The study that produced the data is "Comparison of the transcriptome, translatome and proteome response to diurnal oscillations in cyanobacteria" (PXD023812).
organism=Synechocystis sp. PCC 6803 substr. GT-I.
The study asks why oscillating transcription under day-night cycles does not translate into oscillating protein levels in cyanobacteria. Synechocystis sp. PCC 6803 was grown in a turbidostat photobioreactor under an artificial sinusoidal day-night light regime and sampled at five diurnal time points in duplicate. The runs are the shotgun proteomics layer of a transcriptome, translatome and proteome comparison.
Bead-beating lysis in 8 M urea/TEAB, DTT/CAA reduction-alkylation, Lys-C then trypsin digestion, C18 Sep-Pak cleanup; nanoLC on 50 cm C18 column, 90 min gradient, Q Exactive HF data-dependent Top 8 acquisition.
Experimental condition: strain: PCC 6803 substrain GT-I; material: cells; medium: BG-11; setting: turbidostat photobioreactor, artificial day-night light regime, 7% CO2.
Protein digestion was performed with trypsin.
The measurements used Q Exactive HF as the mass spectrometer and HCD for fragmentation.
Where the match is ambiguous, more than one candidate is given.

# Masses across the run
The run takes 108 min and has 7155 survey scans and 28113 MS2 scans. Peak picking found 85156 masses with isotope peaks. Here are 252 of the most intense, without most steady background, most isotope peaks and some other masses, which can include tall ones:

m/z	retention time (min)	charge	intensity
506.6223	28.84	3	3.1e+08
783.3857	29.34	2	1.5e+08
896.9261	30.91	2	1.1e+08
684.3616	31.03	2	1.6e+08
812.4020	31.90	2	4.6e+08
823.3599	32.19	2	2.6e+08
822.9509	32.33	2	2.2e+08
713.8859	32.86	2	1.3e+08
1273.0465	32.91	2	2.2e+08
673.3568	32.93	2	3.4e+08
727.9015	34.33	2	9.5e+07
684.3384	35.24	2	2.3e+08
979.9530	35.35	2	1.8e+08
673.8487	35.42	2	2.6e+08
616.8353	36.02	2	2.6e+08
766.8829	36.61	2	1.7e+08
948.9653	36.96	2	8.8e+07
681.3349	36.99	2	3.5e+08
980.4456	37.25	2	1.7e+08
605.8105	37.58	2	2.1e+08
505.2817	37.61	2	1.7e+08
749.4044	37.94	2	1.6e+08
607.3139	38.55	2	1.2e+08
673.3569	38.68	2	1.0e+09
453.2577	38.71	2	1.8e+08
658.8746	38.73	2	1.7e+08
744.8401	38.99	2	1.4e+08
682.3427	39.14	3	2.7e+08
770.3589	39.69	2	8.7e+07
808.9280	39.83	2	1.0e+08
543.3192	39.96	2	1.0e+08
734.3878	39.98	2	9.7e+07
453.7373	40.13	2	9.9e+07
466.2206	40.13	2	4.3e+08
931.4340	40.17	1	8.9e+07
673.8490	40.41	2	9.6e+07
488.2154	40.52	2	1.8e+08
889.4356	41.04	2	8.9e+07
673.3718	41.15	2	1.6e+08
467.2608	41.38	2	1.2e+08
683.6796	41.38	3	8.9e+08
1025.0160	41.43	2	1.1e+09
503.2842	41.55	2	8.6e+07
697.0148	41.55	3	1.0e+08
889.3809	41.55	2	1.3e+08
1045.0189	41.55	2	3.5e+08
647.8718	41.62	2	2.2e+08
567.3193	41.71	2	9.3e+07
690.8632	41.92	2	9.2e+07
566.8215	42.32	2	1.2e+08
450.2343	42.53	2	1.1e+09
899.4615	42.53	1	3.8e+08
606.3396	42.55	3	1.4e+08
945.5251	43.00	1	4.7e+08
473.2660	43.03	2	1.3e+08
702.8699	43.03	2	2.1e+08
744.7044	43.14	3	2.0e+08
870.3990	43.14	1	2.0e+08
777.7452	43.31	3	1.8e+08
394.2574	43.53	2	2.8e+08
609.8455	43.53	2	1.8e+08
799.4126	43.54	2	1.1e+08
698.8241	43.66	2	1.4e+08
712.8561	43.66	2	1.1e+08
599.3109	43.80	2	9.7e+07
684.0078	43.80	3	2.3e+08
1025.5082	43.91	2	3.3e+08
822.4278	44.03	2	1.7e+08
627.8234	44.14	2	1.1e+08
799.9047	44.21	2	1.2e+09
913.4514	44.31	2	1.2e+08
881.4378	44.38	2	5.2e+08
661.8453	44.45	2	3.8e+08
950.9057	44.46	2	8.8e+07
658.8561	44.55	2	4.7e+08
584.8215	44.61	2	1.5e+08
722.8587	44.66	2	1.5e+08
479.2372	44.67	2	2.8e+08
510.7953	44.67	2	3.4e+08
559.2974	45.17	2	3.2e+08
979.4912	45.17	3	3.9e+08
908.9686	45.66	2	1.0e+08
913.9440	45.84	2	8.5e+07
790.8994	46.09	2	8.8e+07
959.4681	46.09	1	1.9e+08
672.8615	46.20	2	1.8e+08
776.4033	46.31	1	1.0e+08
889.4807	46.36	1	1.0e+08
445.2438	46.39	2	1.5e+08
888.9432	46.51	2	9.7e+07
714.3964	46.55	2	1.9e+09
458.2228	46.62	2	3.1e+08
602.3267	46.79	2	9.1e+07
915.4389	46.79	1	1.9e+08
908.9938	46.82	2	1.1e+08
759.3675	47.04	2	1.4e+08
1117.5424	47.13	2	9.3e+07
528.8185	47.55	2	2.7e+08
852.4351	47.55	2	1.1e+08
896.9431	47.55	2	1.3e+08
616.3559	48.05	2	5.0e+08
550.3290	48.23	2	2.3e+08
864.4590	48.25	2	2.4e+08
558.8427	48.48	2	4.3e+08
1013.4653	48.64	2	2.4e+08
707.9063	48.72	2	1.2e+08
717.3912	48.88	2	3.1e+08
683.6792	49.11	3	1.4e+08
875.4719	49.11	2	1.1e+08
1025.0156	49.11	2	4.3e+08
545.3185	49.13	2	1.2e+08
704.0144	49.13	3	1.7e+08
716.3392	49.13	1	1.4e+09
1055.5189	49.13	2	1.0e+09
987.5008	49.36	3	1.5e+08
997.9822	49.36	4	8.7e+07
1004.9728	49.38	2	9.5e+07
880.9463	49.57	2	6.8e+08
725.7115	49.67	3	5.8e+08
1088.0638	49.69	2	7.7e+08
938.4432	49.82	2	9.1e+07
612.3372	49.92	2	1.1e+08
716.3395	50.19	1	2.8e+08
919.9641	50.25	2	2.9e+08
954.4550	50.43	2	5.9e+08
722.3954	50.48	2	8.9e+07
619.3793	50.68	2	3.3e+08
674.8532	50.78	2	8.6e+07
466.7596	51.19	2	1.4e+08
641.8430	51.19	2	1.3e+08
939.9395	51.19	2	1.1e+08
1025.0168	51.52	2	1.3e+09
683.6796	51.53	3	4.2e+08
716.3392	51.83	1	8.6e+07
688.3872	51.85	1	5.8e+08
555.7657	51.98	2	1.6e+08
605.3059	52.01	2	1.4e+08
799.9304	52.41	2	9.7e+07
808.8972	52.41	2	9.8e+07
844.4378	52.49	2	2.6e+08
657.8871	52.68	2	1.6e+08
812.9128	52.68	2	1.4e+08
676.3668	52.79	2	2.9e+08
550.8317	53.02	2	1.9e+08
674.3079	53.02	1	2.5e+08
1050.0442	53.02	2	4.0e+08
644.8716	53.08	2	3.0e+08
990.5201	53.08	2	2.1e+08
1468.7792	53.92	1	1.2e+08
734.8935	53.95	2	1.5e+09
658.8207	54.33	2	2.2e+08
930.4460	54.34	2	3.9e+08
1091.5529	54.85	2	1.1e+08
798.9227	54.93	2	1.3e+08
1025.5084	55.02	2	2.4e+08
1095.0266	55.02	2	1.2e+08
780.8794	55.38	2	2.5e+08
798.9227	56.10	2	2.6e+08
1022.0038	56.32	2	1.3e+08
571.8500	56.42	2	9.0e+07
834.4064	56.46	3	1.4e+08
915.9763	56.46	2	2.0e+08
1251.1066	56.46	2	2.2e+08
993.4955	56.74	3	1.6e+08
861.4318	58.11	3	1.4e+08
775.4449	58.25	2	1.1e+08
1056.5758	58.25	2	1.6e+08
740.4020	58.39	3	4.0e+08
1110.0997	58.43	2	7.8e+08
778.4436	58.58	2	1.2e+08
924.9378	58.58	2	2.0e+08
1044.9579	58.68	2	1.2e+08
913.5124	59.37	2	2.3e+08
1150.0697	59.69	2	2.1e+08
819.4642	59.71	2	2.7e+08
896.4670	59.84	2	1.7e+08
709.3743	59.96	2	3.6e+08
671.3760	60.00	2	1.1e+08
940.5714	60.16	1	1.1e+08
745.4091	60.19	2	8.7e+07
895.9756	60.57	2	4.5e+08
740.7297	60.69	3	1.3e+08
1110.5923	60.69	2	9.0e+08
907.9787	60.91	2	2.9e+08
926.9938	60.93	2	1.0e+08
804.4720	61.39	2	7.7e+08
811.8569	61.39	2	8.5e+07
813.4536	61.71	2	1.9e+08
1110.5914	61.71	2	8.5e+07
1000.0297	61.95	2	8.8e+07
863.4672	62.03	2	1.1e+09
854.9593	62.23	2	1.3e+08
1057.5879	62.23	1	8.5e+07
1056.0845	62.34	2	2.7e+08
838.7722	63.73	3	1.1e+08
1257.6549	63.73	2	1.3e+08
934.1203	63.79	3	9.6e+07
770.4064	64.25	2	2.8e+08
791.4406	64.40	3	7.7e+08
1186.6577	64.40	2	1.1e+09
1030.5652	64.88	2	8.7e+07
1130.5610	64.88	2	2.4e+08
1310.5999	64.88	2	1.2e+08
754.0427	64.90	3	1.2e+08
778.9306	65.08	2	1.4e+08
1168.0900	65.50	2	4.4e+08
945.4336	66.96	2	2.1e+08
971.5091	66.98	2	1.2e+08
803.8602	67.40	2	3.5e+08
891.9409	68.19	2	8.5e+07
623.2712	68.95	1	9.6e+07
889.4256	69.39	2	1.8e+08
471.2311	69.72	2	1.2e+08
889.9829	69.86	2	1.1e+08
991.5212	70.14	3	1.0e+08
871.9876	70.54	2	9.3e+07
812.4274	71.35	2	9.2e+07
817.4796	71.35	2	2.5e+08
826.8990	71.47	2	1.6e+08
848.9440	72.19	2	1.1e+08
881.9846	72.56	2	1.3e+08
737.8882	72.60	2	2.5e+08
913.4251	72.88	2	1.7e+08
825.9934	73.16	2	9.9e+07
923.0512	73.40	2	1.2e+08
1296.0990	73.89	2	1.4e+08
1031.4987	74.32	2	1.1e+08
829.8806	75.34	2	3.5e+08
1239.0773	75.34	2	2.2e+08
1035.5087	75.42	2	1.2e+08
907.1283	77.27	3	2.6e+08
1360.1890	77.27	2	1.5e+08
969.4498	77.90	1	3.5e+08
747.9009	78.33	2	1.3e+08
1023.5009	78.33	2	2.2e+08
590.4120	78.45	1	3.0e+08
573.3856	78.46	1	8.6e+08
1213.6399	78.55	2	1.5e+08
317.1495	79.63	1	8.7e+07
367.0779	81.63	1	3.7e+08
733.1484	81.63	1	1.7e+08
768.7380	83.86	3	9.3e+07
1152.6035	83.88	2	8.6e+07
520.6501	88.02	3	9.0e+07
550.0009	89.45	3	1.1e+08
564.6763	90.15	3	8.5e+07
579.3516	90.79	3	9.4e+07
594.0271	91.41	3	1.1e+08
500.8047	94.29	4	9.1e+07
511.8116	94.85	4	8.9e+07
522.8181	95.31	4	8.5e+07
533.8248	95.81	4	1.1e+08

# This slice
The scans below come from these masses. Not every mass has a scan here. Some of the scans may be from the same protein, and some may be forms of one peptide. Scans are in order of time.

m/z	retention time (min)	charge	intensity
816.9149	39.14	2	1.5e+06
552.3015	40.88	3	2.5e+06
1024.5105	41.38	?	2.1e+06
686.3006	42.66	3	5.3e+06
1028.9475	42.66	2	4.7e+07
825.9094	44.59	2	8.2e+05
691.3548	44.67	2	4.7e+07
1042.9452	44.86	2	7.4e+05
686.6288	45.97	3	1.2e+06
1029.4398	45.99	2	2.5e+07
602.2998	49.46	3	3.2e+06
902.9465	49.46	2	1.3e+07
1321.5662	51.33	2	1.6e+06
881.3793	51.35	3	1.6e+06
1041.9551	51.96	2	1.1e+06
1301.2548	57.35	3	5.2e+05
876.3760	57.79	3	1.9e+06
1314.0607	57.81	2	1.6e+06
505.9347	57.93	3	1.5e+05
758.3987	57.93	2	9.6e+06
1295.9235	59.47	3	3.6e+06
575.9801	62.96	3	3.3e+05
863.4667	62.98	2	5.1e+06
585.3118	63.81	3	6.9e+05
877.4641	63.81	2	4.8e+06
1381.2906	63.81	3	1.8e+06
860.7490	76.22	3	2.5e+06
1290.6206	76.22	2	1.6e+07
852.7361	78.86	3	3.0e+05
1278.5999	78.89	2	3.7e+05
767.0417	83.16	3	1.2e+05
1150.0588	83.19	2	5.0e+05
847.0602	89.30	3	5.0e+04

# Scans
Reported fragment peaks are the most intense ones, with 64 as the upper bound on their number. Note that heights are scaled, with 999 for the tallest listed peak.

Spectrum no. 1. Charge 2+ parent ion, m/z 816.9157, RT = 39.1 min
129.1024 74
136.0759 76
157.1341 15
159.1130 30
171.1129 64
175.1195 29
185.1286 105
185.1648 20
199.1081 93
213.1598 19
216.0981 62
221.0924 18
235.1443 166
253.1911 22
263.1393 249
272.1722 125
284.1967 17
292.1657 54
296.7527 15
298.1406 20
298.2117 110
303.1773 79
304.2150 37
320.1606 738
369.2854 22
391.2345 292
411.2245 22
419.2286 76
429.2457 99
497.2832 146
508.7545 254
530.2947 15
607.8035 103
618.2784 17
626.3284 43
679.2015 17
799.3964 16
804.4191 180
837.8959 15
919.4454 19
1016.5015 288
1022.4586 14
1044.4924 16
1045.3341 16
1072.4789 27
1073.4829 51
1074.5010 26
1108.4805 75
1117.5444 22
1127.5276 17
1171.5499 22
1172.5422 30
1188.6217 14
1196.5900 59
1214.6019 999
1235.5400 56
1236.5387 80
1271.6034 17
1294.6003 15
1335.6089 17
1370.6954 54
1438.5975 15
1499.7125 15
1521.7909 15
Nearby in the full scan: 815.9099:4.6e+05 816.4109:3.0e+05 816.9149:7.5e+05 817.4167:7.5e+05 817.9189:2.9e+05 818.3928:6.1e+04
Fragment annotation:
136.08: immonium Y
171.11: internal PT-CO
175.12: y1
199.11: internal PT
221.09: internal YG
235.14: a2
263.14: b2
292.17: a3
303.18: y2
320.16: b3
391.23: a4
419.23: b4
508.75: y9^2
607.80: y11^2
804.42: y7
919.45: y8
1016.50: y9
1117.54: y10
1196.59: y11-H2O
1214.60: y11
1370.70: y13
ID: VYGVPTPDGTTIEQR
Certainty: 0.99
Another precursor seems to contribute: IALVYGQM[Oxidation]NEPPGAR [z=2] - b2 185.13, b3 298.21, y5 497.28, y6 626.33, y10 1072.48, y11 1235.54

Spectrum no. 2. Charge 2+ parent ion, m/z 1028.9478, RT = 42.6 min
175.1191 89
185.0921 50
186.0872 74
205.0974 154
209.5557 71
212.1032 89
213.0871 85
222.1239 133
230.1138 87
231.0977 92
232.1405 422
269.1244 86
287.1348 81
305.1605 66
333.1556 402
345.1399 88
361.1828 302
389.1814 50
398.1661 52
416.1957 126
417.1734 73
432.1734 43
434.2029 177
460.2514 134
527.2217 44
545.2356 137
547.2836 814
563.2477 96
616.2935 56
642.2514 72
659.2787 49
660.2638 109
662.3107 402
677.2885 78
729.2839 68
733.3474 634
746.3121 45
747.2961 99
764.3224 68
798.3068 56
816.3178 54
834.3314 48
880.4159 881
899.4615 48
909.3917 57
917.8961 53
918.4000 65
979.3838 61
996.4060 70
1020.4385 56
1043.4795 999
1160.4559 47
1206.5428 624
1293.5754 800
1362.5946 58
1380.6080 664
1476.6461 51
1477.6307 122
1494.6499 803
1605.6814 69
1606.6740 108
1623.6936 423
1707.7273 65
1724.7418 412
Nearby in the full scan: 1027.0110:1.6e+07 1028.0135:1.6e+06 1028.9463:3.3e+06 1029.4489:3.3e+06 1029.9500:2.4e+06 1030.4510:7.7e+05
Fragment annotation:
175.12: y1
186.09: internal GQ
205.10: b2
212.10: internal QT-H2O
213.09: internal TE-H2O
230.11: internal QT
231.10: internal TE
232.14: y2
269.12: internal GQT-H2O
287.13: internal GQT
305.16: a3
333.16: b3
345.14: internal TEN
361.18: y3
416.20: b4-H2O
417.17: b4-NH3
432.17: internal TENS
434.20: b4
460.25: y4
545.24: b5-H2O
547.28: y5
563.25: b5
659.28: b6-H2O
660.26: b6-NH3
662.31: y6
677.29: b6
733.35: y7
746.31: b7-H2O
747.30: b7-NH3
764.32: b7
834.33: b8-NH3
880.42: y8
917.90: y16-H2O^2
918.40: y16-H2O^2+i
996.41: b9-H2O
1020.44: prec-NH3^2
1043.48: y9
1160.46: b10-NH3
1206.54: y10
1293.58: y11
1362.59: y12-H2O
1380.61: y12
1476.65: y13-H2O
1477.63: y13-NH3
1494.65: y13
1605.68: y14-H2O
1606.67: y14-NH3
1623.69: y14
1707.73: y15-NH3
1724.74: y15
ID: FGQTENSSYYFADSVEGR
Certainty: 0.99

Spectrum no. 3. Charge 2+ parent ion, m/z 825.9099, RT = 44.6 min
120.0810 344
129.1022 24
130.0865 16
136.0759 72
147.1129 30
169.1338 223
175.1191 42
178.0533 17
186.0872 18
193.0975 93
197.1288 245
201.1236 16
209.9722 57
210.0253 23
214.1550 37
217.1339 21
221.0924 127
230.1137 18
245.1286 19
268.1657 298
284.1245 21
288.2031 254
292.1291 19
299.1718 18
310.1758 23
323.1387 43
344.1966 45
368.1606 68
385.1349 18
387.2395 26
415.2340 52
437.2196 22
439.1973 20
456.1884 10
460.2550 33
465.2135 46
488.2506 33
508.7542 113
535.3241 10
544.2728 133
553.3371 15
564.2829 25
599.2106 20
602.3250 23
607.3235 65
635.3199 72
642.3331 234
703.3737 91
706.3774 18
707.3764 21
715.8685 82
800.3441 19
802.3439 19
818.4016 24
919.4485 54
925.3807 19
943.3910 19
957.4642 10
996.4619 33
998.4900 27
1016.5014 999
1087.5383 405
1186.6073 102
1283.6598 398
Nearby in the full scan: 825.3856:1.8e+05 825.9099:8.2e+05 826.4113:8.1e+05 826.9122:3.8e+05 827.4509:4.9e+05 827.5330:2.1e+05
Fragment annotation:
120.08: immonium F
136.08: immonium Y
169.13: internal PV-CO
175.12: y1
193.10: a2
197.13: internal PV
217.13: internal FP-CO
221.09: b2
245.13: internal FP
268.17: internal PVA
288.20: y2
344.20: internal FPV
368.16: b3
415.23: internal FPVA
437.22: a4
465.21: b4
508.75: y9^2
544.27: y10^2
564.28: b5
602.33: y5
607.32: a6
635.32: b6
642.33: y12^2
703.37: y6
715.87: y13^2
818.40: y7
919.45: y8
998.49: y9-H2O
1016.50: y9
1087.54: y10
1186.61: y11
1283.66: y12
ID: GYFPVAPTDTAQDIR
Certainty: 0.99

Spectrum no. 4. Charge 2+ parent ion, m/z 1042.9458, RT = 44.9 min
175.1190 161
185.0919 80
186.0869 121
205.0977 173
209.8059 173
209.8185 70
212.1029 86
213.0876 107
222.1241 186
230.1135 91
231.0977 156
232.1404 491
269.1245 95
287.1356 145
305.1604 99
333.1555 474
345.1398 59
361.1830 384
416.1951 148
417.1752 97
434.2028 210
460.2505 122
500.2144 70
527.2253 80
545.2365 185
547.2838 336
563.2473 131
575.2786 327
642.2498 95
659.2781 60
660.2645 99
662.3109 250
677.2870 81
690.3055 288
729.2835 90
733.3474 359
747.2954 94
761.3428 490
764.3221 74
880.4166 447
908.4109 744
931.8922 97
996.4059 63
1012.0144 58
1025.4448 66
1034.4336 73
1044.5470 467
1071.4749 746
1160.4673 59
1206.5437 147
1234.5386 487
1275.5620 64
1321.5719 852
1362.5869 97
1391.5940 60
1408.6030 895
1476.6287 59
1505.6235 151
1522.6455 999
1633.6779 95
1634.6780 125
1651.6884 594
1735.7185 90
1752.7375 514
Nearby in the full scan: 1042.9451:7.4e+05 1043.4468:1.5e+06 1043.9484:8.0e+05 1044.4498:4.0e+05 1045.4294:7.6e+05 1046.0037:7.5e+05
Compared with scan 2, this peptide measures about 28.00 Da heavier. Recurring here: that scan's b4, b5, b6, b7, y1, y2, y3 and y4. Moved by the same mass: that scan's y5 to 575.28, y6 to 690.31, y7 to 761.34, y8 to 908.41, y9 to 1071.47.
Fragment annotation:
175.12: y1
186.09: internal GQ
205.10: b2
212.10: internal QT-H2O
213.09: internal TE-H2O
230.11: internal QT
231.10: internal TE
232.14: y2
269.12: internal GQT-H2O
287.14: internal GQT
305.16: a3
333.16: b3
345.14: internal TEN
361.18: y3
416.20: b4-H2O
417.18: b4-NH3
434.20: b4
460.25: y4
545.24: b5-H2O
563.25: b5
575.28: y5
659.28: b6-H2O
660.26: b6-NH3
677.29: b6
690.31: y6
747.30: b7-NH3
761.34: y7
764.32: b7
908.41: y8
931.89: y16-H2O^2
996.41: b9-H2O
1034.43: prec-NH3^2
1071.47: y9
1234.54: y10
1321.57: y11
1408.60: y12
1505.62: y13-NH3
1522.65: y13
1633.68: y14-H2O
1634.68: y14-H2O+i
1651.69: y14
1735.72: y15-NH3
1752.74: y15
ID: FGQTENSSYYFADS[Formyl]VEGR
Certainty: 0.85

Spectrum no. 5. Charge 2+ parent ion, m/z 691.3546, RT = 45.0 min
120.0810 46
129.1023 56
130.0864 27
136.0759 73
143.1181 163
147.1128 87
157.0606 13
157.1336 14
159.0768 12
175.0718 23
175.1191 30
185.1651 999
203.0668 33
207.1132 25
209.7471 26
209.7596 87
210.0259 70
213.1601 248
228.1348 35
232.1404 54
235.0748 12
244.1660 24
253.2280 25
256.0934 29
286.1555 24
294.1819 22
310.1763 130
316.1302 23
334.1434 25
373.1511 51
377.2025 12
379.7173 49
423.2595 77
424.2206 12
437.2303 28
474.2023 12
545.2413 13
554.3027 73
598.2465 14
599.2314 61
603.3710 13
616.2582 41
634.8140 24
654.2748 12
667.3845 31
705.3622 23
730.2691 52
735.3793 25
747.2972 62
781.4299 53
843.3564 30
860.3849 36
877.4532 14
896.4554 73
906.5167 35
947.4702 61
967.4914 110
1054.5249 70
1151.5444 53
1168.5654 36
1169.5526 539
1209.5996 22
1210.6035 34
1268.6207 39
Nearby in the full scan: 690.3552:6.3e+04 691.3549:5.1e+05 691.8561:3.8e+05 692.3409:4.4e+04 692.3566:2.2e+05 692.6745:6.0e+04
Fragment annotation:
129.10: y1-H2O
130.09: y1-NH3
136.08: immonium Y
147.11: y1
159.08: internal SA
175.07: internal N[Deamidated]S-CO
185.17: a2
203.07: internal N[Deamidated]S
213.16: b2
228.13: internal NL
310.18: y2
423.26: y3
474.20: internal DNLM
554.30: y4
634.81: y11^2
667.38: y5
781.43: y6
896.46: y7
967.49: y8
1054.52: y9
1151.54: y10-H2O
1169.55: y10
1268.62: y11
ID: LVN[Deamidated]SADNLMIYK
Certainty: 0.99

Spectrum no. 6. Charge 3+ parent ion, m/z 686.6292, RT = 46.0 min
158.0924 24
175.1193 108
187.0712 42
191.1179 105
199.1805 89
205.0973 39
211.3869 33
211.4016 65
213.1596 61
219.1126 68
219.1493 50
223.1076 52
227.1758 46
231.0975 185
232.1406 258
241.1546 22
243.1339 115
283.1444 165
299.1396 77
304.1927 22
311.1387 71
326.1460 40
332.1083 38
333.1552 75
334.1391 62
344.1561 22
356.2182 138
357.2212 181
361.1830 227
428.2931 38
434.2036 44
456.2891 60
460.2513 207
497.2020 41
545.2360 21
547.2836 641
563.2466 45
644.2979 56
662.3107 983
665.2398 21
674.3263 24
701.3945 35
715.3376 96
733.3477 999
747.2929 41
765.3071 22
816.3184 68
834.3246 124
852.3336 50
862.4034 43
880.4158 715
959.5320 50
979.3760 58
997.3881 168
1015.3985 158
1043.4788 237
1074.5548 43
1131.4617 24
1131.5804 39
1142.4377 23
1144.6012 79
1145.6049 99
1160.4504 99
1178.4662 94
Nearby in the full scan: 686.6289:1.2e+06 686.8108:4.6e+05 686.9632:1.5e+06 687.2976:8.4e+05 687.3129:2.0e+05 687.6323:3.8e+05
Relative to scan 2, this peptide measures about 0.98 Da heavier. Recurring here: that scan's y2, y3, y4, y5, y6, y7, y8 and y9. Shifted by that mass: scan 2's b7 to 765.31.
Fragment annotation:
158.09: y1-NH3
175.12: y1
187.07: internal AD
191.12: internal FA-CO
205.10: b2
219.11: internal FA
231.10: internal TE
232.14: y2
283.14: internal YF-CO
311.14: internal YF
332.11: internal EN[Deamidated]S
333.16: b3
334.14: internal FAD
344.16: y3-NH3
361.18: y3
434.20: b4
460.25: y4
497.20: internal YFAD
545.24: b5-H2O
547.28: y5
563.25: b5
644.30: y6-H2O
662.31: y6
715.34: y7-H2O
733.35: y7
747.29: b7-H2O
765.31: b7
834.32: b8-H2O
852.33: b8
862.40: y8-H2O
880.42: y8
997.39: b9-H2O
1015.40: b9
1043.48: y9
1160.45: b10-H2O
1178.47: b10
ID: FGQTEN[Deamidated]SSYYFADSVEGR
Certainty: 0.95

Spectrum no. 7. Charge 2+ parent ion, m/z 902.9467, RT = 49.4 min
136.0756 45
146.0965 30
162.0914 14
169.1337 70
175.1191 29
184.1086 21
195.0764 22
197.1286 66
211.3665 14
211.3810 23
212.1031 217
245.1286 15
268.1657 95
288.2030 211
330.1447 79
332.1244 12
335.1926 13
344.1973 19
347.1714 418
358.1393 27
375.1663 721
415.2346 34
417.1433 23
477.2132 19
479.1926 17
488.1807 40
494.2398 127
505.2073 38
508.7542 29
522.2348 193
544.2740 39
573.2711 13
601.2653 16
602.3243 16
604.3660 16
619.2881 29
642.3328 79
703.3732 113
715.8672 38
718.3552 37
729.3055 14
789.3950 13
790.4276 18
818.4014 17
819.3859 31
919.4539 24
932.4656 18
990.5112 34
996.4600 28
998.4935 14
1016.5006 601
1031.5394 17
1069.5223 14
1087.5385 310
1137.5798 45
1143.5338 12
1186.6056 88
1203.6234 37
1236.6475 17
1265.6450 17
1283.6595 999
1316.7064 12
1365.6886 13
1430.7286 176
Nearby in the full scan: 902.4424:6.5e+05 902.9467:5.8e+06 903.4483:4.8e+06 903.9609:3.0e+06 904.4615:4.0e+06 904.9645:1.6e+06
Relative to scan 3, this peptide measures about 154.07 Da heavier. The peaks in common include that scan's y9, y9^2, y10, y10^2, y11, y12, y12^2 and y13^2. Shifted by that mass: that scan's b2 to 375.17 (b3 here), b3 to 522.23 (b4 here), b4 to 619.29 (b5 here), b5 to 718.36 (b6 here), b6 to 789.40 (b7 here).
Fragment annotation:
136.08: immonium Y
169.13: internal PV-CO
175.12: y1
184.11: a2
195.08: b2-NH3
197.13: internal PV
212.10: b2
245.13: internal FP
268.17: internal PVA
288.20: y2
344.20: internal FPV
347.17: a3
358.14: b3-NH3
375.17: b3
415.23: internal FPVA
494.24: a4
505.21: b4-NH3
508.75: y9^2
522.23: b4
544.27: y10^2
602.32: y5
619.29: b5
642.33: y12^2
703.37: y6
715.87: y13^2
718.36: b6
789.40: b7
818.40: y7
919.45: y8
998.49: y9-H2O
1016.50: y9
1069.52: y10-H2O
1087.54: y10
1186.61: y11
1265.65: y12-H2O
1283.66: y12
1430.73: y13
ID: [Delta:H(2)C(2)]-QGYFPVAPTDTAQDIR
Certainty: 0.90

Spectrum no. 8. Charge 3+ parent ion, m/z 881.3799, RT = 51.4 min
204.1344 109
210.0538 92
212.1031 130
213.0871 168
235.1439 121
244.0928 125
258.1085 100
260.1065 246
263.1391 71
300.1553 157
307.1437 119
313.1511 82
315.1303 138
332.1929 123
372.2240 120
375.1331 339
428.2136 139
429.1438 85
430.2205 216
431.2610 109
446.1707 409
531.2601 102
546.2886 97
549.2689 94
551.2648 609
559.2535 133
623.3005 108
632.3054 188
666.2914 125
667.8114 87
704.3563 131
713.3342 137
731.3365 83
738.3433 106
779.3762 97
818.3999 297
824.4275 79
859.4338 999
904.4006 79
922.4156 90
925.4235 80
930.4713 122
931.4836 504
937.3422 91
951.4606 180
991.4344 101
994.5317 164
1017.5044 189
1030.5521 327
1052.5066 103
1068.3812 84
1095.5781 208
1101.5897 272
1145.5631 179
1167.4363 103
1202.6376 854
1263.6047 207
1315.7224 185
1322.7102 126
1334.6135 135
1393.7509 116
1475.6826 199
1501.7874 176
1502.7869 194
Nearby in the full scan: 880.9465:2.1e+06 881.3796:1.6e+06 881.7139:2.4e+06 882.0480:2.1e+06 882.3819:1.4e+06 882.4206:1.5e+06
Fragment annotation:
307.14: y2
313.15: internal PNT
428.21: b4
551.26: y4
623.30: y11-H2O^2
632.31: y11^2
666.29: y5
738.34: y13^2
779.38: y6
937.34: b8
951.46: y8
1052.51: y9
1068.38: b9
1263.60: y11
1475.68: y13
ID: AINESDM[Oxidation]C[Carbamidomethyl]MVPDPNTATIDPFC[Carbamidomethyl]K
Certainty: 0.90
Not ruled out: AINESDMC[Carbamidomethyl]M[Oxidation]VPDPNTATIDPFC[Carbamidomethyl]K (0.05)
Another precursor seems to contribute: MQDAITAVINSADVQGK [z=2] - y2 204.13, b2 260.11, y3 332.19, b3 375.13, y4 431.26, b4 446.17, y5 546.29, b5 559.25, y7 704.36, b7 731.34, y8 818.40, y9 931.48, y10 1030.55, y11 1101.59, y12 1202.64, y13 1315.72, y15 1501.79

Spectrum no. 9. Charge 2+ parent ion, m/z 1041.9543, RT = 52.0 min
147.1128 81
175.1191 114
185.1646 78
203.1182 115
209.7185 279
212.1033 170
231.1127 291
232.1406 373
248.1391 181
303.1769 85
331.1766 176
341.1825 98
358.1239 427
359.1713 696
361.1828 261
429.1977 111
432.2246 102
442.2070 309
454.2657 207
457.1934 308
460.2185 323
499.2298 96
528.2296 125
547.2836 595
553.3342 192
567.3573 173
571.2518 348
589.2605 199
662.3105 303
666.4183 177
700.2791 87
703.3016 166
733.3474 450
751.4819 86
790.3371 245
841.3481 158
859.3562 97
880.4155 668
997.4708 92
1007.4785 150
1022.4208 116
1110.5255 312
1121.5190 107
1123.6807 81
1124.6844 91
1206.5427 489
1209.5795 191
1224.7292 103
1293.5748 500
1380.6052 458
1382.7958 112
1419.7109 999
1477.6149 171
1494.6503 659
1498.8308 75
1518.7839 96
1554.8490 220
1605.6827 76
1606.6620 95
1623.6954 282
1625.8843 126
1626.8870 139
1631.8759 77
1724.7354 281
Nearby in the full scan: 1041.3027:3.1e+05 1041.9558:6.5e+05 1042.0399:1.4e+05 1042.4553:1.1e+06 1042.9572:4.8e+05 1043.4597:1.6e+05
Compared with scan 2, this peptide measures about 26.01 Da heavier. Shared peaks include scan 2's y7, y8, y10, y11, y12, y13, y14 and y15. Moved by the same mass: that scan's b2 to 231.11, b3 to 359.17, b4 to 460.22, b5 to 589.26, b6 to 703.30.
Fragment annotation:
175.12: y1
203.12: a2
231.11: b2
232.14: y2
331.18: a3
359.17: b3
361.18: y3
432.22: a4
442.21: b4-H2O
460.22: b4
547.28: y5
571.25: b5-H2O
589.26: b5
662.31: y6
703.30: b6
733.35: y7
790.34: b7
859.36: b8-H2O
880.42: y8
1022.42: b9-H2O
1206.54: y10
1293.57: y11
1380.61: y12
1477.61: y13-NH3
1494.65: y13
1605.68: y14-H2O
1623.70: y14
1724.74: y15
ID: [Delta:H(2)C(2)]-FGQTENSSYYFADSVEGR
Certainty: 0.85

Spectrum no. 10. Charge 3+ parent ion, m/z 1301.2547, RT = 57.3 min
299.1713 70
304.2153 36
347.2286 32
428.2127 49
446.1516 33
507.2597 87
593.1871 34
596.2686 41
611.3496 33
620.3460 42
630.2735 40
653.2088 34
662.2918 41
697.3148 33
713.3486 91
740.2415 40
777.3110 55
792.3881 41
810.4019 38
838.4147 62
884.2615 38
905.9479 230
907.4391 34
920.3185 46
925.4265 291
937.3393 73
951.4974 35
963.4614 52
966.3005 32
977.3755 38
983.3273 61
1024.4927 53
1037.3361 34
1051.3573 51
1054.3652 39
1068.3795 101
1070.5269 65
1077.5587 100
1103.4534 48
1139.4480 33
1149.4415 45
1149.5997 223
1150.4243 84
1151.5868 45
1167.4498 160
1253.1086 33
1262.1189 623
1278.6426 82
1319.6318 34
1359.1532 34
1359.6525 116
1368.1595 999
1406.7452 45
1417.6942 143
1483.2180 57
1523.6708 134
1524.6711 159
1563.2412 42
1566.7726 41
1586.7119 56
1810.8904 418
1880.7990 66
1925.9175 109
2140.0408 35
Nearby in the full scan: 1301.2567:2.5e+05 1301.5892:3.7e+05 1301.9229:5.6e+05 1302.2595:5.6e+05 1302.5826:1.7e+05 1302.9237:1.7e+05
Compared with scan 8, this peptide measures about 1259.62 Da heavier. Shared peaks include that scan's b4, b8 and b9. Shifted by that mass, divided by the ion's charge: that scan's y2 to 1566.77 (y13 here), y4 to 1810.89 (y15 here), y5 to 1925.92 (y16 here), y11^2 to 1262.12 (y22^2 here), y13^2 to 1368.16 (y24^2 here).
Fragment annotation:
299.17: b3
347.23: y3
428.21: b4
446.15: internal NESD
507.26: y4
596.27: internal PDPNTA
620.35: y5
630.27: b6
777.31: b7
838.41: y7
905.95: y15^2
920.32: b8-NH3
937.34: b8
951.50: y8
963.46: y16^2
1051.36: b9-NH3
1068.38: b9
1070.53: y18^2
1103.45: b10-CH4SO
1139.45: a10
1149.44: b10-H2O
1149.60: y10
1150.42: b10-NH3
1167.45: b10
1253.11: y22-H2O^2
1262.12: y22^2
1278.64: y11
1319.63: y23^2
1359.15: y24-H2O^2
1359.65: y24-NH3^2
1368.16: y24^2
1406.75: y12
1417.69: y25^2
1483.22: y26^2
1523.67: b27-H2O^2
1563.24: y27^2
1566.77: y13
1810.89: y15
1925.92: y16
2140.04: y18
ID: AINESDM[Oxidation]C[Carbamidomethyl]MVPDPNTATIDPFC[Carbamidomethyl]KEPTLSMIC[Carbamidomethyl]SIK
Certainty: 0.99

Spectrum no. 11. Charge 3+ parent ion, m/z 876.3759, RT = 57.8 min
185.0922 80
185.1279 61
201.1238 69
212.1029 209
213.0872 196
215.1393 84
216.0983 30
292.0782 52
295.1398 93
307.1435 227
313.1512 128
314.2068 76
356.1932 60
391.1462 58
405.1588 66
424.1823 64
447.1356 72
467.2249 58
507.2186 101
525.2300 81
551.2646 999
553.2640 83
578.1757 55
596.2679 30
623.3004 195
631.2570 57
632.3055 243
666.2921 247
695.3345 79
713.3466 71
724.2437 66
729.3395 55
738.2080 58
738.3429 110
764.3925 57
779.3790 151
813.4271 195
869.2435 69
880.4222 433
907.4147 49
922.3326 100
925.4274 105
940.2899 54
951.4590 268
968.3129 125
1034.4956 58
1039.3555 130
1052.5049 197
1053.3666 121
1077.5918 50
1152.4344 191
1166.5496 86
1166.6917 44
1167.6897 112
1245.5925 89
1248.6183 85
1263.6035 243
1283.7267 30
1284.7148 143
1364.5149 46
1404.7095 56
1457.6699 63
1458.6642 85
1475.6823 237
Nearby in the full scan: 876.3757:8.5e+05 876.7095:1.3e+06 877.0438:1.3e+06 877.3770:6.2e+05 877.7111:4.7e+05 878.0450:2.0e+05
Against scan 8, the neutral mass is about 15.01 Da lighter. Recurring here: that scan's y5, y6, y8, y9, y11, y11^2, y13 and y13^2. Moved by the same mass: scan 8's b8 to 922.33, b9 to 1053.37.
Fragment annotation:
185.09: internal PD-CO
185.13: b2
212.10: internal PN
213.09: internal PD
215.14: internal TI
216.10: internal NT
292.08: internal MC[Carbamidomethyl]
295.14: internal PNT-H2O
307.14: y2
313.15: internal PNT
391.15: internal C[Carbamidomethyl]MV
405.16: internal PFC[Carbamidomethyl]
424.18: internal PDPN
447.14: internal N[Deamidated]ESD
467.22: y8-H2O^2
525.23: internal PDPNT
551.26: y4
596.27: internal PDPNTA
623.30: y11-H2O^2
631.26: b6
632.31: y11^2
666.29: y5
729.34: y13-H2O^2
738.34: y13^2
779.38: y6
880.42: y7
922.33: b8
951.46: y8
1034.50: y9-H2O
1052.50: y9
1053.37: b9
1152.43: b10
1166.55: y10
1245.59: y11-H2O
1263.60: y11
1364.51: b12
1457.67: y13-H2O
1458.66: y13-NH3
1475.68: y13
ID: AIN[Deamidated]ESDMC[Carbamidomethyl]MVPDPNTATIDPFC[Carbamidomethyl]K
Certainty: 0.95

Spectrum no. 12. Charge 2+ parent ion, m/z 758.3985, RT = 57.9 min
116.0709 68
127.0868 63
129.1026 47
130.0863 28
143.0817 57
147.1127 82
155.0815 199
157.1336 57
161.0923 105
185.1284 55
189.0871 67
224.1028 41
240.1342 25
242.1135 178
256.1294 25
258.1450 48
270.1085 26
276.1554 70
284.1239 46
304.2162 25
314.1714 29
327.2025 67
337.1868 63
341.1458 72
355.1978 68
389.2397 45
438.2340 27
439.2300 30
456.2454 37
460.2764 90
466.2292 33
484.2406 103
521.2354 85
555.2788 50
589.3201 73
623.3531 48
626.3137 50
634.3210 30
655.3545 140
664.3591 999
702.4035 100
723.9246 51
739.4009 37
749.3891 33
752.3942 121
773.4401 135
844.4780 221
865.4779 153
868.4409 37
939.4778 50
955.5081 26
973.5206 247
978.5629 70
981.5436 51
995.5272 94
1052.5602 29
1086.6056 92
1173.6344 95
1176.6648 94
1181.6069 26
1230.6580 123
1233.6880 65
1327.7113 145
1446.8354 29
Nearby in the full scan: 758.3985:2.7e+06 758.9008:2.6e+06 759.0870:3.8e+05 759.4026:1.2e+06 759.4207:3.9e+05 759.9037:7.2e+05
Fragment annotation:
127.09: internal PG-CO
129.10: y1-H2O
130.09: y1-NH3
143.08: internal AA
147.11: y1
155.08: internal PG
157.13: internal AL-CO
161.09: a2
185.13: internal AL
189.09: b2
224.10: internal PGS-H2O
242.11: internal PGS
256.13: internal TPG
258.15: a3
276.16: y2
314.17: internal LEA
355.20: internal PGSL
389.24: y3
460.28: y4
484.24: internal PGSLE
555.28: internal PGSLEA
589.32: y5
655.35: y13-H2O^2
664.36: y13^2
702.40: y6
749.39: prec-H2O^2
773.44: y7
844.48: y8
955.51: y9-H2O
973.52: y9
1086.61: y10
1173.63: y11
1230.66: y12
1327.71: y13
ID: STPGSLEAALEALEK
Certainty: 0.99

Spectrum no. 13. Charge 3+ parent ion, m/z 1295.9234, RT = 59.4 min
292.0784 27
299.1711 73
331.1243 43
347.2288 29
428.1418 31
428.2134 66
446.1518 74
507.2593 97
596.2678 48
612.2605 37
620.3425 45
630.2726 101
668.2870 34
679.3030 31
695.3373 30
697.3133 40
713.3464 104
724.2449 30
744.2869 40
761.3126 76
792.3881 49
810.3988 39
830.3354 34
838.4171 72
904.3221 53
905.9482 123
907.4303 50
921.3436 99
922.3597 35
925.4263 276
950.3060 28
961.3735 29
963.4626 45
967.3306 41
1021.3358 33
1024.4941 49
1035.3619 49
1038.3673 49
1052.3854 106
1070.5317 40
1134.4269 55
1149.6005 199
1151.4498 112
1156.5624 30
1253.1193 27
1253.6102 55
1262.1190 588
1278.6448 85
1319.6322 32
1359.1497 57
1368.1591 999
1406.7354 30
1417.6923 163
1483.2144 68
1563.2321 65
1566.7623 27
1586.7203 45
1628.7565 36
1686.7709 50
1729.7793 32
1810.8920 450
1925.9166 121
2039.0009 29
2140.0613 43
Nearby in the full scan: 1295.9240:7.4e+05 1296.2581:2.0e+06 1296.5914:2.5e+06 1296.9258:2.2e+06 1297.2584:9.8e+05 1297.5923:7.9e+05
Compared with scan 10, the neutral mass is about 15.99 Da lighter. The peaks in common include scan 10's y18, y18^2, y22^2, y23^2, y24^2, y25^2, y26^2 and y27^2. Moved by the same mass: that scan's b7 to 761.31, b8 to 921.34, b9 to 1052.39, b10 to 1151.45.
Fragment annotation:
292.08: internal MC[Carbamidomethyl]
299.17: b3
331.12: internal NES
347.23: y3
428.21: b4
446.15: internal NESD
507.26: y4
596.27: internal PDPNTA
612.26: b6-H2O
620.34: y5
630.27: b6
744.29: b7-NH3
761.31: b7
838.42: y7
904.32: b8-NH3
905.95: y15^2
921.34: b8
963.46: y16^2
1035.36: b9-NH3
1052.39: b9
1070.53: y18^2
1134.43: b10-NH3
1149.60: y10
1151.45: b10
1156.56: y20^2
1253.12: y22-H2O^2
1253.61: y22-NH3^2
1262.12: y22^2
1278.64: y11
1319.63: y23^2
1359.15: y24-H2O^2
1368.16: y24^2
1406.74: y12
1417.69: y25^2
1483.21: y26^2
1563.23: y27^2
1566.76: y13
1628.76: y28^2
1729.78: y30^2
1810.89: y15
1925.92: y16
2039.00: y17
2140.06: y18
ID: AINESDMC[Carbamidomethyl]MVPDPNTATIDPFC[Carbamidomethyl]KEPTLSMIC[Carbamidomethyl]SIK
Certainty: 0.99

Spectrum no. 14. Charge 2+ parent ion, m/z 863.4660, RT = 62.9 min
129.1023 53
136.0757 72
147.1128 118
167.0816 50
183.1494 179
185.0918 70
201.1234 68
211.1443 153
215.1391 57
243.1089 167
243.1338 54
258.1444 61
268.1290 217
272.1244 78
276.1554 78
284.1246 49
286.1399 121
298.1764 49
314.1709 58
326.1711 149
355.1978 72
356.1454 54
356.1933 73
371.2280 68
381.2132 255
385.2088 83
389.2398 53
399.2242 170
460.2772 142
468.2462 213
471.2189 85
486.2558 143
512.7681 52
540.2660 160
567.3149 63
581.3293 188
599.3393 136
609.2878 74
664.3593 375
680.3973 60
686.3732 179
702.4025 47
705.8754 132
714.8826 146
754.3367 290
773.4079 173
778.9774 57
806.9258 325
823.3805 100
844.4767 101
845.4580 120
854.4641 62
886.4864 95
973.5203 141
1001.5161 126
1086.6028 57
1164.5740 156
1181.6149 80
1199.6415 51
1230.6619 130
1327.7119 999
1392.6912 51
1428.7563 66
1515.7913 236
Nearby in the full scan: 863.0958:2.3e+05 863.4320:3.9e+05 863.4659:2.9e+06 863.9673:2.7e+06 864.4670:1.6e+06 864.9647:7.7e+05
Relative to scan 12, this peptide measures about 210.13 Da heavier. Shared peaks include scan 12's y4, y6, y8, y9, y10, y12, y13 and y13^2. Shifted by that mass: that scan's b2 to 399.22 (b4 here).
Fragment annotation:
129.10: y1-H2O
147.11: y1
167.08: internal PS-H2O
183.15: a2
185.09: internal PS
201.12: internal SL
211.14: b2
215.14: internal LE-CO
243.13: internal LE
258.14: y2-H2O
268.13: internal PST-H2O
272.12: internal EAA
276.16: y2
286.14: internal PST
298.18: b3
314.17: internal LEA
355.20: internal PGSL
371.23: y3-H2O
381.21: b4-H2O
385.21: internal LEAA
389.24: y3
399.22: b4
460.28: y4
664.36: y13^2
702.40: y6
705.88: y14-H2O^2
714.88: y14^2
806.93: y16^2
844.48: y8
854.46: prec-H2O^2
973.52: y9
1086.60: y10
1230.66: y12
1327.71: y13
1428.76: y14
1515.79: y15
ID: IPSTPGSLEAALEALEK
Certainty: 0.99

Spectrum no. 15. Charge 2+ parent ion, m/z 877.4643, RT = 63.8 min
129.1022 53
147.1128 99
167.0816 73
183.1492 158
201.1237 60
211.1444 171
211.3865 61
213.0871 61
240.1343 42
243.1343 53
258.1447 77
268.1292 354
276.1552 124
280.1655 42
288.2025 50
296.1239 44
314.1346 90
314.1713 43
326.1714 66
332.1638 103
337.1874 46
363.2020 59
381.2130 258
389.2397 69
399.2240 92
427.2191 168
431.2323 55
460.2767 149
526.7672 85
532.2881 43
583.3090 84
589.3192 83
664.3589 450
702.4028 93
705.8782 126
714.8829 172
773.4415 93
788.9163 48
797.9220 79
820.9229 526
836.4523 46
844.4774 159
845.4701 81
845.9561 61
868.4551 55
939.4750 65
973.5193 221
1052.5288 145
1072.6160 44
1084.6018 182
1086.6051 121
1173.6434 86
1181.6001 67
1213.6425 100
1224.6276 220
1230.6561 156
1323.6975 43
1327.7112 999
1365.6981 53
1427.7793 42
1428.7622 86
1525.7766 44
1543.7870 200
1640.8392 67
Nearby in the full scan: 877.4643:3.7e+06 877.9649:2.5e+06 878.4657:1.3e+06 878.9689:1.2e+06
Relative to scan 14, this peptide measures about 28.00 Da heavier. Recurring here: scan 14's y8, y9, y10, y12, y13, y13^2, y14 and y14^2. Shifted by that mass, divided by the ion's charge: scan 14's b3 to 326.17, b4 to 427.22, y15 to 1543.79, y16^2 to 820.92.
Fragment annotation:
129.10: y1-H2O
147.11: y1
183.15: a2
201.12: internal SL
211.14: b2
213.09: internal PS[Formyl]
243.13: internal LE
258.14: y2-H2O
276.16: y2
296.12: internal PS[Formyl]T-H2O
314.13: internal PS[Formyl]T
314.17: internal LEA
326.17: b3
389.24: y3
399.22: a4
427.22: b4
460.28: y4
589.32: y5
664.36: y13^2
702.40: y6
705.88: y14-H2O^2
714.88: y14^2
773.44: y7
820.92: y16^2
844.48: y8
868.46: prec-H2O^2
973.52: y9
1052.53: b11
1086.61: y10
1173.64: y11
1213.64: y12-NH3
1230.66: y12
1327.71: y13
1365.70: b14
1428.76: y14
1525.78: y15-H2O
1543.79: y15
1640.84: y16
ID: IPS[Formyl]TPGSLEAALEALEK
Certainty: 0.90

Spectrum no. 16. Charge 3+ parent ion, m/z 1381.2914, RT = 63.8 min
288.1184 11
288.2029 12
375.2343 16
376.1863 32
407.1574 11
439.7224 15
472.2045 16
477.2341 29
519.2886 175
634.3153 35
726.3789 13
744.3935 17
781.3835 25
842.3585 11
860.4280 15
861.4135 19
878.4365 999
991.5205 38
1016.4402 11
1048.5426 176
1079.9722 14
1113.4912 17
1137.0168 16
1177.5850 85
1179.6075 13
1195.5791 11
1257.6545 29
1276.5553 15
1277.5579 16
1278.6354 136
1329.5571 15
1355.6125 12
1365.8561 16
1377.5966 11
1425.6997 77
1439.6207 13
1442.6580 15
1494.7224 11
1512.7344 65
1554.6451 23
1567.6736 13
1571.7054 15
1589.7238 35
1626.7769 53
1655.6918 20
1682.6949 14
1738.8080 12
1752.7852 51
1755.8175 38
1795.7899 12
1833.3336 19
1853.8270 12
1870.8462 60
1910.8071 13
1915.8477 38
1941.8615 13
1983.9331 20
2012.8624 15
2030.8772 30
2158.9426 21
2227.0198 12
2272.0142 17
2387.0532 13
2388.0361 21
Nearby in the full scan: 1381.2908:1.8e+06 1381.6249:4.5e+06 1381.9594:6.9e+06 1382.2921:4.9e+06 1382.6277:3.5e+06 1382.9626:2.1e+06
Fragment annotation:
288.12: internal TEG
288.20: y2
375.23: y3
376.19: b3
407.16: internal YDQ
439.72: y8^2
472.20: internal DQLD
477.23: b4
519.29: y5
634.32: y6
726.38: b7-H2O
744.39: b7
781.38: y7
860.43: y8-H2O
861.41: y8-NH3
878.44: y8
991.52: y9
1048.54: y10
1079.97: b17^2
1177.59: y11
1195.58: b10
1278.64: y12
1355.61: b11
1425.70: y13
1442.66: b12
1494.72: y14-H2O
1512.73: y14
1567.67: b26-NH3^2
1571.71: b13-H2O
1589.72: b13
1626.78: y15
1752.79: b14
1755.82: y16
1833.33: y31^2
1853.83: y17-NH3
1870.85: y17
1915.85: b15
1983.93: y18
2012.86: b16-H2O
2030.88: b16
2158.94: b17
2227.02: y20
2272.01: b18
2387.05: b19
ID: FIDTPGIWQHC[Carbamidomethyl]SFYYDQLDENSFTEGIPFDGSSIR
Certainty: 0.99

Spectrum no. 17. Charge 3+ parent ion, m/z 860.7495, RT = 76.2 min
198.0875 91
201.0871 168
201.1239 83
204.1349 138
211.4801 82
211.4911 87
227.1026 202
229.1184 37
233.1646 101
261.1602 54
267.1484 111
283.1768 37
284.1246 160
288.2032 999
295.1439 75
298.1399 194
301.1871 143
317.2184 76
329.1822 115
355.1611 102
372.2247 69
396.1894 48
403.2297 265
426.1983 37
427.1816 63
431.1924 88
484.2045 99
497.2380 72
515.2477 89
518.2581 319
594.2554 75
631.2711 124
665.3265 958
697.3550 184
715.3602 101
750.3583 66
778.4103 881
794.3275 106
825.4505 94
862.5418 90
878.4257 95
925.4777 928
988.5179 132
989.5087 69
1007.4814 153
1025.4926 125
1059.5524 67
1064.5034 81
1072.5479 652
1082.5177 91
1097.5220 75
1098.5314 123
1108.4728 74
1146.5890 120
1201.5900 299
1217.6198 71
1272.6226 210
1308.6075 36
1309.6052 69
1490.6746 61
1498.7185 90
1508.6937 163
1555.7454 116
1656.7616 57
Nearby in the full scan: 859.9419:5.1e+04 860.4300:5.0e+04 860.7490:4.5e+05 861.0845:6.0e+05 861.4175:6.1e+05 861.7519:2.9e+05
Fragment annotation:
198.09: b3-H2O
201.09: internal EA
201.12: internal TV
227.10: internal PE
233.16: internal FL-CO
261.16: internal FL
267.15: internal FF-CO
284.12: internal GPE
288.20: y2
295.14: internal FF
298.14: internal PEA
301.19: a4
329.18: b4
355.16: internal GPEA
403.23: y3
427.18: internal PEAE
431.19: internal FGPE
497.24: b6-H2O
515.25: b6
518.26: y4
665.33: y5
697.36: b8-H2O
715.36: b8
778.41: y6
878.43: b9
925.48: y7
1007.48: b10-H2O
1025.49: b10
1064.50: b11-H2O
1072.55: y8
1082.52: b11
1201.59: y9
1272.62: y10
1308.61: b13
1490.67: b15-H2O
1498.72: y12
1508.69: b15
1555.75: y13
ID: GTGIADTVYFGPEAEFFLFDDIR
Certainty: 0.99
Another precursor seems to contribute: EVASGLMSSDDAAEASAYFDFVIGK [z=3] - y2 204.13, b2 229.12, y3 317.22, y7 825.45, y8 988.52, y9 1059.55, y10 1146.59, y11 1217.62

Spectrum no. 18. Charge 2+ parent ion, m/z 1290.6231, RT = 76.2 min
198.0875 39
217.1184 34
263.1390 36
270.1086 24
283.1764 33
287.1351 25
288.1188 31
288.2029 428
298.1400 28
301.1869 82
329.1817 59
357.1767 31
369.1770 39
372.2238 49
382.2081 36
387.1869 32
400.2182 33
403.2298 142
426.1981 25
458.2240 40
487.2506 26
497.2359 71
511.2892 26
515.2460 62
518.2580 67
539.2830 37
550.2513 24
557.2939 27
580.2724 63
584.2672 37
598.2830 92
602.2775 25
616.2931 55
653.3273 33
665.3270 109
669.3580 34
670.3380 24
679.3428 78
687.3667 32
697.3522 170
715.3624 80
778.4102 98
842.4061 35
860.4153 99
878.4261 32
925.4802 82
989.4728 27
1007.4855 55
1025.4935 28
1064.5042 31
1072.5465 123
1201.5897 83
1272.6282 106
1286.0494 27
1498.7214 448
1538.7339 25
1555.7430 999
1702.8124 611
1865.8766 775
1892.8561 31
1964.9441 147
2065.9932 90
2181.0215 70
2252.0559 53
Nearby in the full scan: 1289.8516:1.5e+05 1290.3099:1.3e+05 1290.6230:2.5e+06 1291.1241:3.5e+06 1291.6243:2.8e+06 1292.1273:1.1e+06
Same neutral mass as scan 17, in a different charge state and at about the same time. Shared peaks include scan 17's y5, y6, y7, y8, y9, y10, y12 and y13.
Fragment annotation:
198.09: b3-H2O
263.14: internal VY
270.11: internal ADT-H2O
288.12: internal ADT
288.20: y2
298.14: internal PEA
301.19: a4
329.18: b4
357.18: internal GIAD
372.22: a5
382.21: b5-H2O
387.19: internal ADTV
400.22: b5
403.23: y3
487.25: a6
497.24: b6-H2O
515.25: b6
518.26: y4
598.28: b7-H2O
616.29: b7
665.33: y5
687.37: a8
697.35: b8-H2O
715.36: b8
778.41: y6
860.42: b9-H2O
878.43: b9
925.48: y7
1007.49: b10-H2O
1025.49: b10
1064.50: b11-H2O
1072.55: y8
1201.59: y9
1272.63: y10
1498.72: y12
1555.74: y13
1702.81: y14
1865.88: y15
1964.94: y16
2065.99: y17
2181.02: y18
2252.06: y19
ID: GTGIADTVYFGPEAEFFLFDDIR
Certainty: 0.99

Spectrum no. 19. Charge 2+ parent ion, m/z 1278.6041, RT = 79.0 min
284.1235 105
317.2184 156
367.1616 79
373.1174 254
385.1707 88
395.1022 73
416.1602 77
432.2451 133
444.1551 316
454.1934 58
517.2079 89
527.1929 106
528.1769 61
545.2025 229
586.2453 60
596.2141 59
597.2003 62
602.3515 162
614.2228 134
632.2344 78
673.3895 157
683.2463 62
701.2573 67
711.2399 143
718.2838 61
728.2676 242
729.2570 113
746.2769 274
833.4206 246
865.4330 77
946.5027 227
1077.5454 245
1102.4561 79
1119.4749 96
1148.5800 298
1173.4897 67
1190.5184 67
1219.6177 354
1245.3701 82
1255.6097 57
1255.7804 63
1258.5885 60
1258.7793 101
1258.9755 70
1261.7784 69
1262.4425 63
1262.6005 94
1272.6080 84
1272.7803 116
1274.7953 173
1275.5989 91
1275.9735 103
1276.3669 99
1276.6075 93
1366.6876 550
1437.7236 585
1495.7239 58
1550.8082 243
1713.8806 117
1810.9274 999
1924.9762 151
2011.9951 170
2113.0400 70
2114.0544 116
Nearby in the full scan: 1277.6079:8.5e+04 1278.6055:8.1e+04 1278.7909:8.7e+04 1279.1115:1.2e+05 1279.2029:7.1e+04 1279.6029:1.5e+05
Fragment annotation:
284.12: internal PDA
317.22: y3
373.12: b3
385.17: internal PDAT
416.16: a4
432.25: y4
444.16: b4
517.21: a5
527.19: b5-H2O
545.20: b5
586.25: internal PDATSN
602.35: y6
614.22: b6-H2O
632.23: b6
673.39: y7
718.28: a7
728.27: b7-H2O
729.26: b7-NH3
746.28: b7
833.42: y8
946.50: y9
1077.55: y10
1102.46: b10-NH3
1119.47: b10
1148.58: y11
1173.49: b11-NH3
1190.52: b11
1219.62: y12
1366.69: y13
1437.72: y14
1550.81: y15
1713.88: y16
1810.93: y17
1924.98: y18
2012.00: y19
2113.04: y20
2114.05: y20+i
ID: C[Carbamidomethyl]PDATSNPYLAFAAMLC[Carbamidomethyl]AGIDGIK
Certainty: 0.99

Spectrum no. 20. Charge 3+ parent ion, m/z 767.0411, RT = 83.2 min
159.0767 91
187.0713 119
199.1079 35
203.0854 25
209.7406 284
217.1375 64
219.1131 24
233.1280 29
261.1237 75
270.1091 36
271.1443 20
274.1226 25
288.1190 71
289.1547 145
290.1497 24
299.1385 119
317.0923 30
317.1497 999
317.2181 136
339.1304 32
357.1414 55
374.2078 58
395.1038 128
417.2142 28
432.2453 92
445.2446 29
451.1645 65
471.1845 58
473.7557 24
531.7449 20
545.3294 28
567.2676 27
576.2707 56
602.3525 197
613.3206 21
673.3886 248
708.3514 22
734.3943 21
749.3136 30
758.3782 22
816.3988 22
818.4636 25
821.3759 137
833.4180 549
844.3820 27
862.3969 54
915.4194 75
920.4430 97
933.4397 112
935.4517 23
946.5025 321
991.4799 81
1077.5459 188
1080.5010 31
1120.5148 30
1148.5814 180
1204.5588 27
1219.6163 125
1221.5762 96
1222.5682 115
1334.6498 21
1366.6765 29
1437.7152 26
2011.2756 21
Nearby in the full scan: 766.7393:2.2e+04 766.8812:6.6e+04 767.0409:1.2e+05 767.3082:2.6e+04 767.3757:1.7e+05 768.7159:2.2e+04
Compared with scan 19, this peptide measures about 257.09 Da lighter. The peaks in common include scan 19's y7, y8, y9, y10, y11, y12, y13 and y14. Moved by the same mass: scan 19's b5 to 288.12 (b3 here), b10 to 862.40 (b8 here), b11 to 933.44 (b9 here).
Fragment annotation:
159.08: a2
187.07: b2
203.09: internal AM
219.11: internal AF
233.13: internal PY-CO
261.12: internal PY
270.11: b3-H2O
274.12: internal LC[Carbamidomethyl]
288.12: b3
290.15: internal AFA
317.22: y3
357.14: b4-H2O
374.21: internal PYL
417.21: y8^2
432.25: y4
445.24: internal PYLA
471.18: b5-H2O
473.76: y9^2
545.33: y5
602.35: y6
673.39: y7
749.31: b7
816.40: y8-NH3
833.42: y8
844.38: b8-H2O
862.40: b8
915.42: b9-H2O
933.44: b9
946.50: y9
1077.55: y10
1080.50: b10
1148.58: y11
1204.56: b12-H2O
1219.62: y12
1222.57: b12
1366.68: y13
1437.72: y14
ID: DATSNPYLAFAAMLC[Carbamidomethyl]AGIDGIK
Certainty: 0.99

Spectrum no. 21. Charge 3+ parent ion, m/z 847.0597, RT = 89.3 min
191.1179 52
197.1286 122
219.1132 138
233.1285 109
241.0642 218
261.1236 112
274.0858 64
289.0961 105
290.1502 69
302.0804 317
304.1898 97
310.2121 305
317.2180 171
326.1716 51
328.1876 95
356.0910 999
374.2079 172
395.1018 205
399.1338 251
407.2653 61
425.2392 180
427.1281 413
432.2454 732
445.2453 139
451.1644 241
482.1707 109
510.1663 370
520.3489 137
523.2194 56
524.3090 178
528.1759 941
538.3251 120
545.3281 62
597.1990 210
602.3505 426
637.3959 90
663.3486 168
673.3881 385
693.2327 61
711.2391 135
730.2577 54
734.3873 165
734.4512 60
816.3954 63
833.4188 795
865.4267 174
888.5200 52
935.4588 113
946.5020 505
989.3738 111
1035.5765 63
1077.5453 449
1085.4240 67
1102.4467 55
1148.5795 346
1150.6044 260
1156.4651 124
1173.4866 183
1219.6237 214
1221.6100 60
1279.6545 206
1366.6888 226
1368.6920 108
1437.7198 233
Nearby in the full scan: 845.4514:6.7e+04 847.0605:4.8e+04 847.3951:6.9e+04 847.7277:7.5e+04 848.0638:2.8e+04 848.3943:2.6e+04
Against scan 19, this peptide measures about 17.04 Da lighter. Recurring here: scan 19's y7, y8, y9, y10, y11, y12, y13 and y14. Shifted by that mass: scan 19's b3 to 356.09, b4 to 427.13, b5 to 528.18, b10 to 1102.45, b11 to 1173.49.
Fragment annotation:
191.12: internal AF-CO
219.11: internal AF
233.13: internal PY-CO
241.06: b2
261.12: internal PY
289.10: internal C[Carbamidomethyl]AG
290.15: internal AFA
317.22: y3
356.09: b3
374.21: internal PYL
399.13: a4
427.13: b4
432.25: y4
445.25: internal PYLA
510.17: b5-H2O
528.18: b5
545.33: y5
597.20: b6-H2O
602.35: y6
663.35: internal PYLAFA
673.39: y7
711.24: b7-H2O
816.40: y8-NH3
833.42: y8
946.50: y9
989.37: b9
1077.55: y10
1085.42: b10-NH3
1102.45: b10
1148.58: y11
1156.47: b11-NH3
1173.49: b11
1219.62: y12
1366.69: y13
1437.72: y14
ID: C[Pyro-carbamidomethyl]PDATSNPYLAFAAMLC[Carbamidomethyl]AGIDGIK
Certainty: 0.75

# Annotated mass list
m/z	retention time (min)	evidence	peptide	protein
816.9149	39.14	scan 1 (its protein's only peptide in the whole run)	VYGVPTPDGTTIEQR	Sll1036 protein (P72751) (rests on one peptide)
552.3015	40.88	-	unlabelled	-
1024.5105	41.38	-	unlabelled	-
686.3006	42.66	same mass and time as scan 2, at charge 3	FGQTENSSYYFADSVEGR	glnA
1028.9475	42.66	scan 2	FGQTENSSYYFADSVEGR	glnA
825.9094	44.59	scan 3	GYFPVAPTDTAQDIR	glnA
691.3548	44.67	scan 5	LVN[Deamidated]SADNLMIYK	glnA
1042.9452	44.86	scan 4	FGQTENSSYYFADS[Formyl]VEGR	glnA
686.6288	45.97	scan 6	FGQTEN[Deamidated]SSYYFADSVEGR	glnA
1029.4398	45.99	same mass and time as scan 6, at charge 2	FGQTEN[Deamidated]SSYYFADSVEGR	glnA
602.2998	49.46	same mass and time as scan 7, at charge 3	[Delta:H(2)C(2)]-QGYFPVAPTDTAQDIR	glnA
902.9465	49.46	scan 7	[Delta:H(2)C(2)]-QGYFPVAPTDTAQDIR	glnA
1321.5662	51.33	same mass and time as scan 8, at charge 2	AINESDM[Oxidation]C[Carbamidomethyl]MVPDPNTATIDPFC[Carbamidomethyl]K (site uncertain)	glnA
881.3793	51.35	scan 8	AINESDM[Oxidation]C[Carbamidomethyl]MVPDPNTATIDPFC[Carbamidomethyl]K (site uncertain)	glnA
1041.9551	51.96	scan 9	[Delta:H(2)C(2)]-FGQTENSSYYFADSVEGR	glnA
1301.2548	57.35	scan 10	AINESDM[Oxidation]C[Carbamidomethyl]MVPDPNTATIDPFC[Carbamidomethyl]KEPTLSMIC[Carbamidomethyl]SIK	glnA
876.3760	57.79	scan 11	AIN[Deamidated]ESDMC[Carbamidomethyl]MVPDPNTATIDPFC[Carbamidomethyl]K	glnA
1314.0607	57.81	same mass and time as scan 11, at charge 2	AIN[Deamidated]ESDMC[Carbamidomethyl]MVPDPNTATIDPFC[Carbamidomethyl]K	glnA
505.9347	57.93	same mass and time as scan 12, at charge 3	STPGSLEAALEALEK	glnA
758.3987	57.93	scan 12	STPGSLEAALEALEK	glnA
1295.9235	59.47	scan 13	AINESDMC[Carbamidomethyl]MVPDPNTATIDPFC[Carbamidomethyl]KEPTLSMIC[Carbamidomethyl]SIK	glnA
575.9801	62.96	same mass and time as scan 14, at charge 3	IPSTPGSLEAALEALEK	glnA
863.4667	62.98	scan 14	IPSTPGSLEAALEALEK	glnA
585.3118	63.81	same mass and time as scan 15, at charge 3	IPS[Formyl]TPGSLEAALEALEK	glnA
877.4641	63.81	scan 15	IPS[Formyl]TPGSLEAALEALEK	glnA
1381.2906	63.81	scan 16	FIDTPGIWQHC[Carbamidomethyl]SFYYDQLDENSFTEGIPFDGSSIR	glnA
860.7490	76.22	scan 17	GTGIADTVYFGPEAEFFLFDDIR	glnA
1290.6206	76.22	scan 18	GTGIADTVYFGPEAEFFLFDDIR	glnA
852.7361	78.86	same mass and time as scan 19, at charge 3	C[Carbamidomethyl]PDATSNPYLAFAAMLC[Carbamidomethyl]AGIDGIK	glnA
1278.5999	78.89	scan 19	C[Carbamidomethyl]PDATSNPYLAFAAMLC[Carbamidomethyl]AGIDGIK	glnA
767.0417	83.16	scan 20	DATSNPYLAFAAMLC[Carbamidomethyl]AGIDGIK	glnA
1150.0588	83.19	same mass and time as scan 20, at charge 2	DATSNPYLAFAAMLC[Carbamidomethyl]AGIDGIK	glnA
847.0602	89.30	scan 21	C[Pyro-carbamidomethyl]PDATSNPYLAFAAMLC[Carbamidomethyl]AGIDGIK (uncertain)	glnA, if the peptide is right

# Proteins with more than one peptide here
- Scans 2, 3, 4, 5, 6, 7, 8, 9, 10, 11, 12, 13, 14, 15, 16, 17, 18, 19 and 20: 12 peptides of Glutamine synthetase (glnA, P77961). These scans cover residues 24-58, 62-95, 120-160, 180-195, 231-242, 364-387 and 411-427 of its 473 residues. Scan 21 may belong here too.